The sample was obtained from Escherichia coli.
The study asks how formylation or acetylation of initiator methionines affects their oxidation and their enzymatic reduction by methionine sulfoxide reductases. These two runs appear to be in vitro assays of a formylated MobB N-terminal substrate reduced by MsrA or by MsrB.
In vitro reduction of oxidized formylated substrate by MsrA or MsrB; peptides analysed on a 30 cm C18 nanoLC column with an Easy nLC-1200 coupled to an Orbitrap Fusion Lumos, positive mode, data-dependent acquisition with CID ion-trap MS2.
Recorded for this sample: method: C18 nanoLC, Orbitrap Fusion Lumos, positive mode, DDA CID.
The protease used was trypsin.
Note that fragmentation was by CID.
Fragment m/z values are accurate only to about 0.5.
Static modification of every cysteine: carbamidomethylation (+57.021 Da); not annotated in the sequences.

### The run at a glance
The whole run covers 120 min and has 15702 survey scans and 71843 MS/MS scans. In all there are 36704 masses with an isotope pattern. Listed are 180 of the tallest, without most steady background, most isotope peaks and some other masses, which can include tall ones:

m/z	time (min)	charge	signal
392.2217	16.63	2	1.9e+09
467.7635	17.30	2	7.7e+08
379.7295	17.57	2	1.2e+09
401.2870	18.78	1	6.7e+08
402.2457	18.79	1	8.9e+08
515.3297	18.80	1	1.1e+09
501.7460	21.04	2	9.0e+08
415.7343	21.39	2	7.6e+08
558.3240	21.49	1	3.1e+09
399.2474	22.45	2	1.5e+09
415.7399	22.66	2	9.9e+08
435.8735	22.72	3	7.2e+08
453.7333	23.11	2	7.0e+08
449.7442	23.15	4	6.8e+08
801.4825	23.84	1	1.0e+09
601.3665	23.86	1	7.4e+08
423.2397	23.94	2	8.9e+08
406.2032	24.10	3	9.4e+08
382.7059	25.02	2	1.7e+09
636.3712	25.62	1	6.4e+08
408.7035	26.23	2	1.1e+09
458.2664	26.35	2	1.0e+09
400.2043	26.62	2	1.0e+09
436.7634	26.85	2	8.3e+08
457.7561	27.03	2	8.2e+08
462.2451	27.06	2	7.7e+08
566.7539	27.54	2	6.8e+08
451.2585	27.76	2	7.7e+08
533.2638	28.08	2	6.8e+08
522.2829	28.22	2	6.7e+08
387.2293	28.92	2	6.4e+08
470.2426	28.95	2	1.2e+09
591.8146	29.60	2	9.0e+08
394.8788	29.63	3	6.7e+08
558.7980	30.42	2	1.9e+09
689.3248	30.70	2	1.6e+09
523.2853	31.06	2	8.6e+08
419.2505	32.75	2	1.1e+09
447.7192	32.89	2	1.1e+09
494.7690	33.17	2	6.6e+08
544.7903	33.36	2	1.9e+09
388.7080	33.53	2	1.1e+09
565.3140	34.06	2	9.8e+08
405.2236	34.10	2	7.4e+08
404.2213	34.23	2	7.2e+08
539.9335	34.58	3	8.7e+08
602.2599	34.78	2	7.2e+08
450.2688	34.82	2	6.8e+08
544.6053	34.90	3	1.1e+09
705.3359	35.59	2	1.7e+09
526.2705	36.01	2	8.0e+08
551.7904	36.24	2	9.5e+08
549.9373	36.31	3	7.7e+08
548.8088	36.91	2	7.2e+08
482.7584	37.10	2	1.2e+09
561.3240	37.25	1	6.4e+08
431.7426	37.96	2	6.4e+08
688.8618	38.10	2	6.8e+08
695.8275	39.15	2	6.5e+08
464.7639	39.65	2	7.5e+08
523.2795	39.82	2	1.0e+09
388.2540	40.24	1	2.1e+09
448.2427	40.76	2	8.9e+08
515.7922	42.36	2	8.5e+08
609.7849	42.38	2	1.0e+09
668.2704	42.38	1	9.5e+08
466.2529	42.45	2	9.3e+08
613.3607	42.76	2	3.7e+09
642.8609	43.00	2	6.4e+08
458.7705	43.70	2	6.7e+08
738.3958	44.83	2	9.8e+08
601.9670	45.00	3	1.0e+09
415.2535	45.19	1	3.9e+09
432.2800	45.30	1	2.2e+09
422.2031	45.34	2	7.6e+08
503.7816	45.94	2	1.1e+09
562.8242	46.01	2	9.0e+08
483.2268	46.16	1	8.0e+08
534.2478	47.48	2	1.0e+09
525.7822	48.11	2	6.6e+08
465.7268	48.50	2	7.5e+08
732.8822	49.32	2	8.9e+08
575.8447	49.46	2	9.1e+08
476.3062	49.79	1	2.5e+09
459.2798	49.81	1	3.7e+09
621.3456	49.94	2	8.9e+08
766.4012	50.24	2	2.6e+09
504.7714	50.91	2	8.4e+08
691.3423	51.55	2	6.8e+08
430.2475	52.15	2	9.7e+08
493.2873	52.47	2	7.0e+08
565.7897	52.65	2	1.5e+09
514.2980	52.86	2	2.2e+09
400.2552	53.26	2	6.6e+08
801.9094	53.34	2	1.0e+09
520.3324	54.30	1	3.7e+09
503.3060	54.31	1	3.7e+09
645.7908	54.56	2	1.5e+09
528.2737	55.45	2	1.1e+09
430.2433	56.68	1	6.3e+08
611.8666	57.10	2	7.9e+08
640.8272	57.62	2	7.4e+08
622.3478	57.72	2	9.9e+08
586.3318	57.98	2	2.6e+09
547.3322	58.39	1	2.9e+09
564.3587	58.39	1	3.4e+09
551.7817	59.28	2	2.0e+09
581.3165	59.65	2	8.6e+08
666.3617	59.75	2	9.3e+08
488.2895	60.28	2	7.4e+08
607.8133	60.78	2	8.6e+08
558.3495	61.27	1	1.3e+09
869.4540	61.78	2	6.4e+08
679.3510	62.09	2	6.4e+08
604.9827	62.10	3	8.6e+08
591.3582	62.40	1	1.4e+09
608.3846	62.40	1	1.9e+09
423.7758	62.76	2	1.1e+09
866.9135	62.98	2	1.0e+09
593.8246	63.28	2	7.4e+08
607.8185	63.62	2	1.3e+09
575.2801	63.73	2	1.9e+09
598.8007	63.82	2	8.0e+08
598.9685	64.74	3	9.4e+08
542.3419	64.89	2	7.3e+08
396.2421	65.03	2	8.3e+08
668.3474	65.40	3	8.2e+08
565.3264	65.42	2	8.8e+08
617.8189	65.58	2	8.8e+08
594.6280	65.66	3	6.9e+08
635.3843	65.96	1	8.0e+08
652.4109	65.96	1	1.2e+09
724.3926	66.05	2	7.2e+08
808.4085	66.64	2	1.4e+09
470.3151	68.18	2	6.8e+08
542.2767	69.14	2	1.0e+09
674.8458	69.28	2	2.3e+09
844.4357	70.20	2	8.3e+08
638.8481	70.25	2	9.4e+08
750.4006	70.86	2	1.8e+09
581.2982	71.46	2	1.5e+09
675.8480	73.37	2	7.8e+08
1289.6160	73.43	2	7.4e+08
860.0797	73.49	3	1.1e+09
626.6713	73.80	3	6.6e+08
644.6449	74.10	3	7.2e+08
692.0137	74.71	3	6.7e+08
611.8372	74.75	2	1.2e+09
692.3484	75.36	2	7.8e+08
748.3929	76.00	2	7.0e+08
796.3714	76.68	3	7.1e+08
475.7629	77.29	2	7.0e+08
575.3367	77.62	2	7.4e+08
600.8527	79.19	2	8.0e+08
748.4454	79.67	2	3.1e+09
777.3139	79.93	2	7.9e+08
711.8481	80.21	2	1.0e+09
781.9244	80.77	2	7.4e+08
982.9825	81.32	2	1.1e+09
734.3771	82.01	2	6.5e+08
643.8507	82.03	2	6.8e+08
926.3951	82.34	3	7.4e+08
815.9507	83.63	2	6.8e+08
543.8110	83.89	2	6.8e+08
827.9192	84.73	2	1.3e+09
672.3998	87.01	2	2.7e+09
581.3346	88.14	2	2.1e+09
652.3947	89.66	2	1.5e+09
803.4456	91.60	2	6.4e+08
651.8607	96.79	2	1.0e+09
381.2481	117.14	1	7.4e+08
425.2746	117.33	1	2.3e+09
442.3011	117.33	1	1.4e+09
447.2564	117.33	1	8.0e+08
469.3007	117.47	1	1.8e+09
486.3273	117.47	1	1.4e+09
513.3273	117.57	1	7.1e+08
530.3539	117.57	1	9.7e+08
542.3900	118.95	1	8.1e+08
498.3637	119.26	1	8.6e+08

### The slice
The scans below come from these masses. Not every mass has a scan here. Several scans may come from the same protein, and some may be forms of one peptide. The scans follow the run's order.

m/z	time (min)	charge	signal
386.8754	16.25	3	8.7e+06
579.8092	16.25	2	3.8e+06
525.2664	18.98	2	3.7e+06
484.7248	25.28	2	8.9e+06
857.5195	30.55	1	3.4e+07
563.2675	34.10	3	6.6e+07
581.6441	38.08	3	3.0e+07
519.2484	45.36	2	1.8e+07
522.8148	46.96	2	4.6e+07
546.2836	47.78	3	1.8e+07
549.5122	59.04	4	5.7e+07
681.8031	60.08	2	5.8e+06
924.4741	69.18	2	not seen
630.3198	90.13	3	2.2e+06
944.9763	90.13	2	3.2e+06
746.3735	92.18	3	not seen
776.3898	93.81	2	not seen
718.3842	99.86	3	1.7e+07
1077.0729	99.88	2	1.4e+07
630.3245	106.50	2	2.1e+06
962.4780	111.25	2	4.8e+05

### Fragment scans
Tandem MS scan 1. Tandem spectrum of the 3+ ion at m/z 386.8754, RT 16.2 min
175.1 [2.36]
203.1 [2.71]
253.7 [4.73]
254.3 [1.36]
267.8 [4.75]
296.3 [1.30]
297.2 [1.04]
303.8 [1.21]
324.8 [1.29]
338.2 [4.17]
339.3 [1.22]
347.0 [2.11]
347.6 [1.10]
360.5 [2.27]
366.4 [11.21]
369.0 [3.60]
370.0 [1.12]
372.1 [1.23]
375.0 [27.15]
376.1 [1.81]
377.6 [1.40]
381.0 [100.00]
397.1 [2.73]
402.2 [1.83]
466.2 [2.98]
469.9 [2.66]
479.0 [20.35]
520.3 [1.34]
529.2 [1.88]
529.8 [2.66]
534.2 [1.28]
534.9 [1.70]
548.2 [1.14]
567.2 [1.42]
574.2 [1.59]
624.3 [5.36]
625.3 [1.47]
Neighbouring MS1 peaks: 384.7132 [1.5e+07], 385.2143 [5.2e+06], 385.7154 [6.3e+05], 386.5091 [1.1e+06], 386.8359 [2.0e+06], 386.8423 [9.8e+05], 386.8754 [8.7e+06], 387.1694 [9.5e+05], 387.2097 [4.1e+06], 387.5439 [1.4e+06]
Explained peaks:
175.1  a2
203.1  b2
381.0  parent-H2O+++
469.9  y9-H2O++
479.0  y9++
Shortlist:
1) TTVHATTATQK (fairly confident, 95%)
Protein: Glyceraldehyde-3-phosphate dehydrogenase A (gapA, P0A9B4)

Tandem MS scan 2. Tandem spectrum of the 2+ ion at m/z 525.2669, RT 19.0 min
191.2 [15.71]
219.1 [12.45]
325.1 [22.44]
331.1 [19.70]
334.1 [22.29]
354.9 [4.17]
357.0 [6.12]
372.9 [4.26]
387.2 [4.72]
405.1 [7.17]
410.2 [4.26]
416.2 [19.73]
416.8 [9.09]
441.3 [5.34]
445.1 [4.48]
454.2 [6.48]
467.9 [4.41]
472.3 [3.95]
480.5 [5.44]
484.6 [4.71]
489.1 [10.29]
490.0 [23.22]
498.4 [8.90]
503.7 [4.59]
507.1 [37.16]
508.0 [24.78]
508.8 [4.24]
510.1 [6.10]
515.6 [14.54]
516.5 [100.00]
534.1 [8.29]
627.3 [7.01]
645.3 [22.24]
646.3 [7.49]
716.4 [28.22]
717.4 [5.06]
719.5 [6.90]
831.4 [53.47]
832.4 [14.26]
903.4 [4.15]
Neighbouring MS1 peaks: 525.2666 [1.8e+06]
Explained peaks:
191.2  a2
219.1  b2
331.1  y3
334.1  b3
387.2  b4-H2O
405.1  b4
416.2  y8++
441.3  y4-H2O
490.0  y9++
498.4  y5-H2O
534.1  b5
627.3  y6-H2O
645.3  y6
646.3  y6 isotope
716.4  y7
717.4  y7 isotope
719.5  b7
831.4  y8
832.4  y8 isotope
903.4  b9
Shortlist:
1) AFDAEGKPSK (confident, 99%)
Protein: Glycine--tRNA ligase beta subunit (glyS, P00961)

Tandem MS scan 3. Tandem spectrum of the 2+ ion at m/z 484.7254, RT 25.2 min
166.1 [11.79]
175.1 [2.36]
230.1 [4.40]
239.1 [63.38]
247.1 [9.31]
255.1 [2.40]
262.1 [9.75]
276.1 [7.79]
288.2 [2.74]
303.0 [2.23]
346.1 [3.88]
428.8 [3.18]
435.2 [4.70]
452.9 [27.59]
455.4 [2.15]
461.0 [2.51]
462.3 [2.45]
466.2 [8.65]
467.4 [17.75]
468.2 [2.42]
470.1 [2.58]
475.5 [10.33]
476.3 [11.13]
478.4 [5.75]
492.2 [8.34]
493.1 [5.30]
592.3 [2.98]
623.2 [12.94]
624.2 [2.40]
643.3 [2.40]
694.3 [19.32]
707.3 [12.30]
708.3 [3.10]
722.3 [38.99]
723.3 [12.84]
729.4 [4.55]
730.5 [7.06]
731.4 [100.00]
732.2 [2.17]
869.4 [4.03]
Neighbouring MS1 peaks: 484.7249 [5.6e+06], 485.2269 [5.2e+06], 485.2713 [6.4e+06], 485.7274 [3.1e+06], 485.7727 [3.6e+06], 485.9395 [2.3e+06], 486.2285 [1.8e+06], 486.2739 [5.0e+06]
Explained peaks:
247.1  b2
262.1  y2
346.1  b3
435.2  y7++
475.5  parent-H2O++
476.3  y4
592.3  b5
623.2  y5
624.2  y5 isotope
707.3  b6
708.3  b6 isotope
722.3  y6
723.3  y6 isotope
869.4  y7
Shortlist:
1) VM(+15.99)VM(+15.99)VDDK (confident, 99%)
Protein: Glycine--tRNA ligase beta subunit (glyS, P00961)

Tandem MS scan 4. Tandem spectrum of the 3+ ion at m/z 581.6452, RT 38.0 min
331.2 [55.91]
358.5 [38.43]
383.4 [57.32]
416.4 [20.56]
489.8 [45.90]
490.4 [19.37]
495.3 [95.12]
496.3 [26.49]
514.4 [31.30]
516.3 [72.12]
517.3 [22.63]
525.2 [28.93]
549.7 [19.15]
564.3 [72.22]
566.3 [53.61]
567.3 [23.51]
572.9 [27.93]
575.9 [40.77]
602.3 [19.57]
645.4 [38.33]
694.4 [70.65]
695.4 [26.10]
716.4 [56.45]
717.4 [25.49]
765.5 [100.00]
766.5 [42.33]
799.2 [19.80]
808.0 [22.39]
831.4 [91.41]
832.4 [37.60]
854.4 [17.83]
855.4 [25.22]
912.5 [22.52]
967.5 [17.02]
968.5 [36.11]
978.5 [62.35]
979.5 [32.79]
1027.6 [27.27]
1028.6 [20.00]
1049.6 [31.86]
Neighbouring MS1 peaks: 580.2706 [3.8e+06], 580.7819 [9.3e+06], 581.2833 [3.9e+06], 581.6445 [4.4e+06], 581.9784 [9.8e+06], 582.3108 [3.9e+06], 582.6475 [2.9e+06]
Against scan 2, the neutral mass is about 693.39 Da heavier. Shared peaks include that scan's y3, y6, y7, y8, y8++ and y9++. Shifted by that mass: scan 2's b2 to 912.5 (b9 here), b3 to 1027.6 (b10 here).
Explained peaks:
331.2  y3
383.4  b8++
416.4  y8++
489.8  y9++
495.3  b5
496.3  b5 isotope
514.4  b10++
516.3  y5
517.3  y5 isotope
525.2  y10++
549.7  b11++
566.3  b6
567.3  b6 isotope
575.9  parent-H2O+++
645.4  y6
694.4  b7
695.4  b7 isotope
716.4  y7
717.4  y7 isotope
765.5  b8 or y15++
799.2  b16++
831.4  y8
832.4  y8 isotope
912.5  b9
978.5  y9
979.5  y9 isotope
1027.6  b10
1028.6  b10 isotope
1049.6  y10
Shortlist:
1) RGPAIAQAFDAEGKPSK (confident, 99%)
Protein: Glycine--tRNA ligase beta subunit (glyS, P00961)

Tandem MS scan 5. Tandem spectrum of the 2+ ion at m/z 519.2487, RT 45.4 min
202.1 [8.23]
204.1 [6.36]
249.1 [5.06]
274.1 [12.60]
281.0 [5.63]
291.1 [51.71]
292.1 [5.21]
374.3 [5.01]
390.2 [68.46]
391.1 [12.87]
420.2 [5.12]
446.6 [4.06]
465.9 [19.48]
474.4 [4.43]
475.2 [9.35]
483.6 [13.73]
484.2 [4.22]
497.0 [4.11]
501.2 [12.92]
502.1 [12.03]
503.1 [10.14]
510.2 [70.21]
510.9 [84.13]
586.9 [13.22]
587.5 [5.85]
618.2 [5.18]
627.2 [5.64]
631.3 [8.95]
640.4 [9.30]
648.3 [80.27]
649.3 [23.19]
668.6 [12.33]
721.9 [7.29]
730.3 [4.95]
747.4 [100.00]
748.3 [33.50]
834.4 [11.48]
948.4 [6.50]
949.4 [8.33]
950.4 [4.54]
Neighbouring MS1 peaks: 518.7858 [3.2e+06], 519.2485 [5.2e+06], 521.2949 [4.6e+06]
Explained peaks:
204.1  y2
274.1  b3-H2O or y3-NH3
291.1  y3
390.2  y4
391.1  y4 isotope
420.2  b4
510.2  parent-H2O++
618.2  y6
631.3  b6-NH3
648.3  b6
649.3  b6 isotope
730.3  b7-NH3
747.4  b7
748.3  b7 isotope
834.4  b8
948.4  b9
Shortlist:
1) YAGQDIVSNA (confident, 99%)
Protein: Glyceraldehyde-3-phosphate dehydrogenase A (gapA, P0A9B4)

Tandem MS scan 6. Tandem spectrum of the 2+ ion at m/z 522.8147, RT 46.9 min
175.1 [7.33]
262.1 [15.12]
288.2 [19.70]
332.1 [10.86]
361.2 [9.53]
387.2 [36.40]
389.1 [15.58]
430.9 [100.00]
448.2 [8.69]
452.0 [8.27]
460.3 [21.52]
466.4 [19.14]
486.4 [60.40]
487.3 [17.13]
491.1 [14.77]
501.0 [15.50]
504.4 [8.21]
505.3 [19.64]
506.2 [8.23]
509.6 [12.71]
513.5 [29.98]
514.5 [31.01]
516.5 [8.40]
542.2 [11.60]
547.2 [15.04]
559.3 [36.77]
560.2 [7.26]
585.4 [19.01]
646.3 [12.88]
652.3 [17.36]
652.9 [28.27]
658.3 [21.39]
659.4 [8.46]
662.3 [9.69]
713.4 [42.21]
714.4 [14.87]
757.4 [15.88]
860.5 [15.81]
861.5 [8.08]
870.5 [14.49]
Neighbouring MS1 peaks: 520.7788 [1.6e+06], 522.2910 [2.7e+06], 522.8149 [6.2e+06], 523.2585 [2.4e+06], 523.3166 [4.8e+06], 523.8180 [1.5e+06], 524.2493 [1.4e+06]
Explained peaks:
175.1  y1
288.2  y2
332.1  b3
387.2  y3
430.9  y7++
460.3  b4
466.4  y8++
486.4  y4
487.3  y4 isotope
542.2  b5-NH3
559.3  b5
560.2  b5 isotope
585.4  y5
658.3  b6
659.4  b6 isotope
713.4  y6
714.4  y6 isotope
757.4  b7
860.5  y7
861.5  y7 isotope
870.5  b8
Shortlist:
1) LAM(+15.99)QVVVLR (confident, 99%)
Protein: Glycine--tRNA ligase beta subunit (glyS, P00961)

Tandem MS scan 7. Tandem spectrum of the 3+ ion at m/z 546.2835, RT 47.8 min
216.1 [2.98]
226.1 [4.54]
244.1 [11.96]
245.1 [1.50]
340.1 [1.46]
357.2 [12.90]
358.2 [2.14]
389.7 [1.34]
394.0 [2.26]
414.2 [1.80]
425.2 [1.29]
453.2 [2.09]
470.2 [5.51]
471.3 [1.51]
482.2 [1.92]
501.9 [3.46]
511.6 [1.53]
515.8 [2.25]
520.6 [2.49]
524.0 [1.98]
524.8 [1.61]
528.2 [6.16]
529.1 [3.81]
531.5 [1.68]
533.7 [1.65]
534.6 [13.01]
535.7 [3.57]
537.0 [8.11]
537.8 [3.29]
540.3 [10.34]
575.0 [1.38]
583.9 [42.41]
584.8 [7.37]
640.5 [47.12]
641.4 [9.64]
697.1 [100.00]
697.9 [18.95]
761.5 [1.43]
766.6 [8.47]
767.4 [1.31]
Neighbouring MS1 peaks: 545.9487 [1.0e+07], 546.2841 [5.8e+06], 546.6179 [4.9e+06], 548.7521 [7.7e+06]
Explained peaks:
216.1  a2
226.1  b2-H2O
244.1  b2
357.2  b3
358.2  b3 isotope
453.2  b4-NH3
470.2  b4
471.3  b4 isotope
540.3  parent-H2O+++
583.9  y12++
640.5  y13++
697.1  y14++
Shortlist:
1) NEIIPTGGHDADGVLK selected as M+1 (fairly confident, 90%)

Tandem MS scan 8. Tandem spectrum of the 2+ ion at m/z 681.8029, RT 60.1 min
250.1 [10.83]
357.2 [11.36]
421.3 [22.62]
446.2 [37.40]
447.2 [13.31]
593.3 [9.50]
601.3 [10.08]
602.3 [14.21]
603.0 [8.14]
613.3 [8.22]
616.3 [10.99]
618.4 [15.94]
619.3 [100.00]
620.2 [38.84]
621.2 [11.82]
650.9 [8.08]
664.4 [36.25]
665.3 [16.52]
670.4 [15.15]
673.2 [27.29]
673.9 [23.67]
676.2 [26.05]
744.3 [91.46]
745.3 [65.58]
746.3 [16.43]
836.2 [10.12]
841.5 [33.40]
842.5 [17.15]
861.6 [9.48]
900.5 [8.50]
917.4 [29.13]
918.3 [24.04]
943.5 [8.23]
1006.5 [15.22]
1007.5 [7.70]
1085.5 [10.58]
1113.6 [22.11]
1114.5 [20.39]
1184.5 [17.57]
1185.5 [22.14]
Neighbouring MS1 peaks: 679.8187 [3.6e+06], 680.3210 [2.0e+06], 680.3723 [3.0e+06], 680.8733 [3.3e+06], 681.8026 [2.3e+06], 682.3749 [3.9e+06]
Explained peaks:
250.1  y2
446.2  y4
447.2  y4 isotope
601.3  b6-H2O
619.3  b6
620.2  b6 isotope
744.3  y7
917.4  b9
1085.5  a11
1113.6  b11
1184.5  b12
Shortlist:
1) FAGDDLPSNPVAC (fairly confident, 90%)
Protein: Glycine--tRNA ligase beta subunit (glyS, P00961)

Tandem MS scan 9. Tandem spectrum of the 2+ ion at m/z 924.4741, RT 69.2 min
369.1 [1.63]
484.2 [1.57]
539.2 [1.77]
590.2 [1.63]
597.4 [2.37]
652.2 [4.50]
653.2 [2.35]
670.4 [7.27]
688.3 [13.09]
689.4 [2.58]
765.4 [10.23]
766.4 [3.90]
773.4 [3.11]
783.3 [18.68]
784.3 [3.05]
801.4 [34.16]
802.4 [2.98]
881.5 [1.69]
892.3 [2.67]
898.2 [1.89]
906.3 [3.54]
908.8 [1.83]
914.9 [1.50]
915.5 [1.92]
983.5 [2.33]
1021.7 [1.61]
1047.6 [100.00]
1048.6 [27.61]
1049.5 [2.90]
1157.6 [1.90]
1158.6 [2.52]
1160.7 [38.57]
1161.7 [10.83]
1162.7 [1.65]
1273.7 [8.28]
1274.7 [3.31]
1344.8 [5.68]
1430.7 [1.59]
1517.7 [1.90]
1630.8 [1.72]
Explained peaks:
670.4  b7-H2O
688.3  b7
689.4  y7
773.4  a8
783.3  b8-H2O
784.3  b8-H2O isotope
801.4  b8
802.4  b8 isotope
1047.6  y10
1048.6  y10 isotope
1160.7  y11
1161.7  y11 isotope
1273.7  y12
1274.7  y12 isotope
1344.8  y13
1430.7  b14
1517.7  b15
1630.8  b16
Shortlist:
1) GESTEALLPNM(+15.99)VATSLAK (confident, 99%)
Protein: Glycine--tRNA ligase beta subunit (glyS, P00961)

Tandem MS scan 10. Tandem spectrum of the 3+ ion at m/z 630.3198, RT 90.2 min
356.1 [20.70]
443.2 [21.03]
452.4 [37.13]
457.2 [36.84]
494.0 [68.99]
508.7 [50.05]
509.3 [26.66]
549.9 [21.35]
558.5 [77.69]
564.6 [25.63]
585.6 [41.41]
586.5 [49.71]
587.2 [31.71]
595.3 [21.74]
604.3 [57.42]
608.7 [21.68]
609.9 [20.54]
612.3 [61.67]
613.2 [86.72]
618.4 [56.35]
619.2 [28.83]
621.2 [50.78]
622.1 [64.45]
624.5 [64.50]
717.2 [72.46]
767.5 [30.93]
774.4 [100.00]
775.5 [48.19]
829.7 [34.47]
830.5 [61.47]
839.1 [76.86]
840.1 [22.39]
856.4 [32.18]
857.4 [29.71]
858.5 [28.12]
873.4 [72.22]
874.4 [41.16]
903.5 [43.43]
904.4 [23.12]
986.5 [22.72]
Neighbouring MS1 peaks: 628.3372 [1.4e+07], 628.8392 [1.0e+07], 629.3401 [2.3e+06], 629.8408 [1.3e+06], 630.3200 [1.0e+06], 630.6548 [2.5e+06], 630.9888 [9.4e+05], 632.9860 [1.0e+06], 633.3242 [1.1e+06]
Explained peaks:
356.1  y3
443.2  y8-H2O++
452.4  y8++
457.2  y4
494.0  b9++
508.7  y9++
558.5  b10++
604.3  y5
624.5  parent-H2O+++
717.2  y6 or b13++
767.5  b14++
774.4  y7
775.5  y7 isotope
839.1  y15++
873.4  b8
874.4  b8 isotope
903.5  y8
904.4  y8 isotope
986.5  b9
Shortlist:
1) VINDNFGIIEGLM(+15.99)TTVH (confident, 99%)
Protein: Glyceraldehyde-3-phosphate dehydrogenase A (gapA, P0A9B4)

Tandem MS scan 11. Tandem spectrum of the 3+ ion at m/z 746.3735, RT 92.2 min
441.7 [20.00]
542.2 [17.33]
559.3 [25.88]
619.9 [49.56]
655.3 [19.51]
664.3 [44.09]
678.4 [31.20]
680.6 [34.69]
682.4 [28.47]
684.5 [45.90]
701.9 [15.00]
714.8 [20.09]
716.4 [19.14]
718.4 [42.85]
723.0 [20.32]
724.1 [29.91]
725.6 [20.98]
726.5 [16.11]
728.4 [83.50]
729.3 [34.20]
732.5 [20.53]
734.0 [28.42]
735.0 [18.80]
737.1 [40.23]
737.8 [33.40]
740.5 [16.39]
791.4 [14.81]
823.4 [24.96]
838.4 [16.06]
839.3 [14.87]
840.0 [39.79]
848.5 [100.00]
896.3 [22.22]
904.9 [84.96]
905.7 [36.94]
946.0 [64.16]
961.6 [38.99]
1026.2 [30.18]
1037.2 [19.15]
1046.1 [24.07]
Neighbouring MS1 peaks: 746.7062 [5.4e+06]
Explained peaks:
441.7  y7++
542.2  b5
559.3  y5
619.9  y10++
678.4  b12++
684.5  y17+++
723.0  y18+++
734.0  y12++
740.5  parent-H2O+++
791.4  y13++
840.0  b14++
848.5  y14++
904.9  y15++
946.0  b16++
961.6  y16++
1026.2  y17++
1037.2  b18-H2O++
1046.1  b18++
Shortlist:
1) ADELLNDLDKLDHWPDTVK (confident, 99%)
Protein: Leucine--tRNA ligase (leuS, P07813)

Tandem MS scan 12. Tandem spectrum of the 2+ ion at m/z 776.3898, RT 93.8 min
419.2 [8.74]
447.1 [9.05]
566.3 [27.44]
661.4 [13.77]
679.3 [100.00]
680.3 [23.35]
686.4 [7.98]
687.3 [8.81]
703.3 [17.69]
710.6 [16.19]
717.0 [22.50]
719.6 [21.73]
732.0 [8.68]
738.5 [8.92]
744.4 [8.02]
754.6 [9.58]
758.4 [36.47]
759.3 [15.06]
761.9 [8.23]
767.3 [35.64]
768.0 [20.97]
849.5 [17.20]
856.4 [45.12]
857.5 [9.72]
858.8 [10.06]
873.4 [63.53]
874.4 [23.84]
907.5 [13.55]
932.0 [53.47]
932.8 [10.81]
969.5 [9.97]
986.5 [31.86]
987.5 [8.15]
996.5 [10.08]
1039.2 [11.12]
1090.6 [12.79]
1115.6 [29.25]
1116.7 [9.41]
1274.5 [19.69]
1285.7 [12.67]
Relative to scan 10, the neutral mass is about 337.17 Da lighter. The peaks in common include scan 10's b8 and b9. Shifted by that mass: that scan's y8 to 566.3 (y5 here).
Explained peaks:
419.2  y4-H2O
566.3  y5
679.3  y6
680.3  y6 isotope
686.4  b6-NH3
703.3  b6
767.3  parent-H2O++
849.5  y8
873.4  b8
874.4  b8 isotope
969.5  b9-NH3
986.5  b9
987.5  b9 isotope
996.5  y9
1115.6  b10
1116.7  b10 isotope
1285.7  b12
Shortlist:
1) VINDNFGIIEGLM(+15.99)T (fairly confident, 90%)
Protein: Glyceraldehyde-3-phosphate dehydrogenase A (gapA, P0A9B4)

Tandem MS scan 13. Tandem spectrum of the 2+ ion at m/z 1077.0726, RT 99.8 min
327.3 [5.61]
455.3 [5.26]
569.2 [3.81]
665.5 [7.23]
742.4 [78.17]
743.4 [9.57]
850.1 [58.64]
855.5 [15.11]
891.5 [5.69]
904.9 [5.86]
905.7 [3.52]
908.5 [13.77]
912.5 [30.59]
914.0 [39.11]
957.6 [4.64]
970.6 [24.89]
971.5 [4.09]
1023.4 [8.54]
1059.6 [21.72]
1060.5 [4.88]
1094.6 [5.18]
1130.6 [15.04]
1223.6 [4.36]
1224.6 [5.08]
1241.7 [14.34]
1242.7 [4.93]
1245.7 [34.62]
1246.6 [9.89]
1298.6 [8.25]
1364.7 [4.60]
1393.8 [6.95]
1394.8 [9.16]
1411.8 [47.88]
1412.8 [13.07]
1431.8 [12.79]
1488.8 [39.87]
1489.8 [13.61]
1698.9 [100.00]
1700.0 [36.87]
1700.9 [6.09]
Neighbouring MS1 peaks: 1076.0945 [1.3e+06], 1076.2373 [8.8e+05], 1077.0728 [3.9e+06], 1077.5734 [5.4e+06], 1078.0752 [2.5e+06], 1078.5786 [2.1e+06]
Explained peaks:
327.3  b3
455.3  b4
665.5  b6
742.4  y8
743.4  y8 isotope
850.1  y17++
855.5  y9
891.5  b8-NH3
904.9  y18-H2O++
908.5  b8
912.5  y10
914.0  y18++
970.6  y19++
1023.4  b9
1059.6  y11
1060.5  y11 isotope
1094.6  b10
1130.6  y12
1223.6  b11-H2O
1224.6  b11-NH3
1241.7  b11
1242.7  b11 isotope
1245.7  y13
1246.6  y13 isotope
1298.6  b12
1393.8  b13-H2O
1394.8  b13-NH3
1411.8  b13
1412.8  b13 isotope
1431.8  y14
1488.8  y15
1489.8  y15 isotope
1698.9  y17
1700.0  y17 isotope
Shortlist:
1) NVLQPIGWDAFGLPAEGAAVK (confident, 99%)
Protein: Leucine--tRNA ligase (leuS, P07813)

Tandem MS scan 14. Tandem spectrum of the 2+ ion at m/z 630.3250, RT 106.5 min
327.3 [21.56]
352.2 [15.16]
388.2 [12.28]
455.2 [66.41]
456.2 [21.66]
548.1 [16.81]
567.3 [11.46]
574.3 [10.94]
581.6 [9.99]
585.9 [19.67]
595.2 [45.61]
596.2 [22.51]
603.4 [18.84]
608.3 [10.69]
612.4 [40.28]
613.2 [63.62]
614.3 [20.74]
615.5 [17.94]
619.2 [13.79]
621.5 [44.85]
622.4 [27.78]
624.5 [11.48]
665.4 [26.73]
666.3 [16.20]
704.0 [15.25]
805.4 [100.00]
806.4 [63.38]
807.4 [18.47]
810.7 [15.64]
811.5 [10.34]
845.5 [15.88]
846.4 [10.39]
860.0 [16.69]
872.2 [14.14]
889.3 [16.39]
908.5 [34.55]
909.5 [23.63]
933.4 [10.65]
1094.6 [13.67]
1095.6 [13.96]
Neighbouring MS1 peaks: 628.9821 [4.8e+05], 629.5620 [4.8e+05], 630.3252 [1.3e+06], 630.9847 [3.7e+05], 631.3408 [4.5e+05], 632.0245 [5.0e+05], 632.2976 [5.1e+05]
Against scan 13, this peptide measures about 893.50 Da lighter. The peaks in common include that scan's b3, b4, b6, b8 and b10. Shifted by that mass: that scan's y13 to 352.2 (y3 here), y15 to 595.2 (y5 here), y17 to 805.4 (y7 here).
Explained peaks:
327.3  b3
352.2  y3
455.2  b4
456.2  b4 isotope
595.2  y5
596.2  y5 isotope
621.5  parent-H2O++
665.4  b6
805.4  y7
806.4  y7 isotope
908.5  b8
909.5  b8 isotope
933.4  y8
1094.6  b10
Shortlist:
1) NVLQPIGWDAF (confident, 99%)
Protein: Leucine--tRNA ligase (leuS, P07813)

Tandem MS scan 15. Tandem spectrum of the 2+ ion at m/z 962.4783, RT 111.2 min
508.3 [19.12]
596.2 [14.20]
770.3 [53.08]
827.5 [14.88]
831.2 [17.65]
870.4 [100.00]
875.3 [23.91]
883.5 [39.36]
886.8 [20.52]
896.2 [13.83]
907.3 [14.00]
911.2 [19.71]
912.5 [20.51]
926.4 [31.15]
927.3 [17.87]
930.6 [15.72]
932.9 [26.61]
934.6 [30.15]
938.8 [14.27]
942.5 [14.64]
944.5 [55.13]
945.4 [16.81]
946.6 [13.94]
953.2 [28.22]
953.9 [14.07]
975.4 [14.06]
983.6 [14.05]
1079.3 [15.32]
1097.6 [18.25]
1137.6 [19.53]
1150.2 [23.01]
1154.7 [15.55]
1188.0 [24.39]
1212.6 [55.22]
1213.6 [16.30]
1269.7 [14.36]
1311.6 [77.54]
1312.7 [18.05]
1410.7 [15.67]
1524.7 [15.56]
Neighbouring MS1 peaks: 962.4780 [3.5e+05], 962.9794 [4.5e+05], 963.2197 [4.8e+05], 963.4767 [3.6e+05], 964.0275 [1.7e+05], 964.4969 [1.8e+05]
Explained peaks:
508.3  y4
596.2  b6-NH3
770.3  y6
827.5  b8
883.5  y7
942.5  b9
1097.6  y9
1137.6  b11-NH3
1154.7  b11
1212.6  y10
1213.6  y10 isotope
1269.7  b12
1311.6  y11
1312.7  y11 isotope
1410.7  y12
1524.7  y13
Shortlist:
1) LTNANVVDDVIDFM(+31.99)LGR (fairly confident, 85%)
2) none of these (doubtful, 15%)
Protein: Glycine--tRNA ligase beta subunit (glyS, P00961)

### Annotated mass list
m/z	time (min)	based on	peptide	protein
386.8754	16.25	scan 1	TTVHATTATQK	gapA
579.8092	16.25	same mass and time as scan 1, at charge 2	TTVHATTATQK	gapA
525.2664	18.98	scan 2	AFDAEGKPSK	glyS
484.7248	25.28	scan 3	VM(+15.99)VM(+15.99)VDDK	glyS
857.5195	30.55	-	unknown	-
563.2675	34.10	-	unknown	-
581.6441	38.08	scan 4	RGPAIAQAFDAEGKPSK	glyS
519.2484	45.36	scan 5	YAGQDIVSNA	gapA
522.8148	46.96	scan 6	LAM(+15.99)QVVVLR	glyS
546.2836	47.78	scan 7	NEIIPTGGHDADGVLK selected as M+1	-
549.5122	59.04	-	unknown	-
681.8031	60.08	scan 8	FAGDDLPSNPVAC	glyS
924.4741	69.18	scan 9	GESTEALLPNM(+15.99)VATSLAK	glyS
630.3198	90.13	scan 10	VINDNFGIIEGLM(+15.99)TTVH	gapA
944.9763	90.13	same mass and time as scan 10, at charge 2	VINDNFGIIEGLM(+15.99)TTVH	gapA
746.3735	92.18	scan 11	ADELLNDLDKLDHWPDTVK	leuS
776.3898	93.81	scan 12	VINDNFGIIEGLM(+15.99)T	gapA
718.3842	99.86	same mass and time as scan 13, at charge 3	NVLQPIGWDAFGLPAEGAAVK	leuS
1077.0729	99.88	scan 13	NVLQPIGWDAFGLPAEGAAVK	leuS
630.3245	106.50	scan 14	NVLQPIGWDAF	leuS
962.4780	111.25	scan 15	LTNANVVDDVIDFM(+31.99)LGR	glyS

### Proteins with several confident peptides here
- Scans 1, 5, 10 and 12: 4 peptides of Glyceraldehyde-3-phosphate dehydrogenase A (gapA, P0A9B4). These scans cover residues 139-148 and 161-184 of its 331 residues.
- Scans 2, 3, 4, 6, 8, 9 and 15: 7 peptides of Glycine--tRNA ligase beta subunit (glyS, P00961). These scans cover residues 73-89, 124-141, 438-450, 515-531, 614-622 and 655-662 of its 689 residues.
- Scans 11, 13 and 14: 3 peptides of Leucine--tRNA ligase (leuS, P07813). These scans cover residues 72-92 and 199-217 of its 860 residues.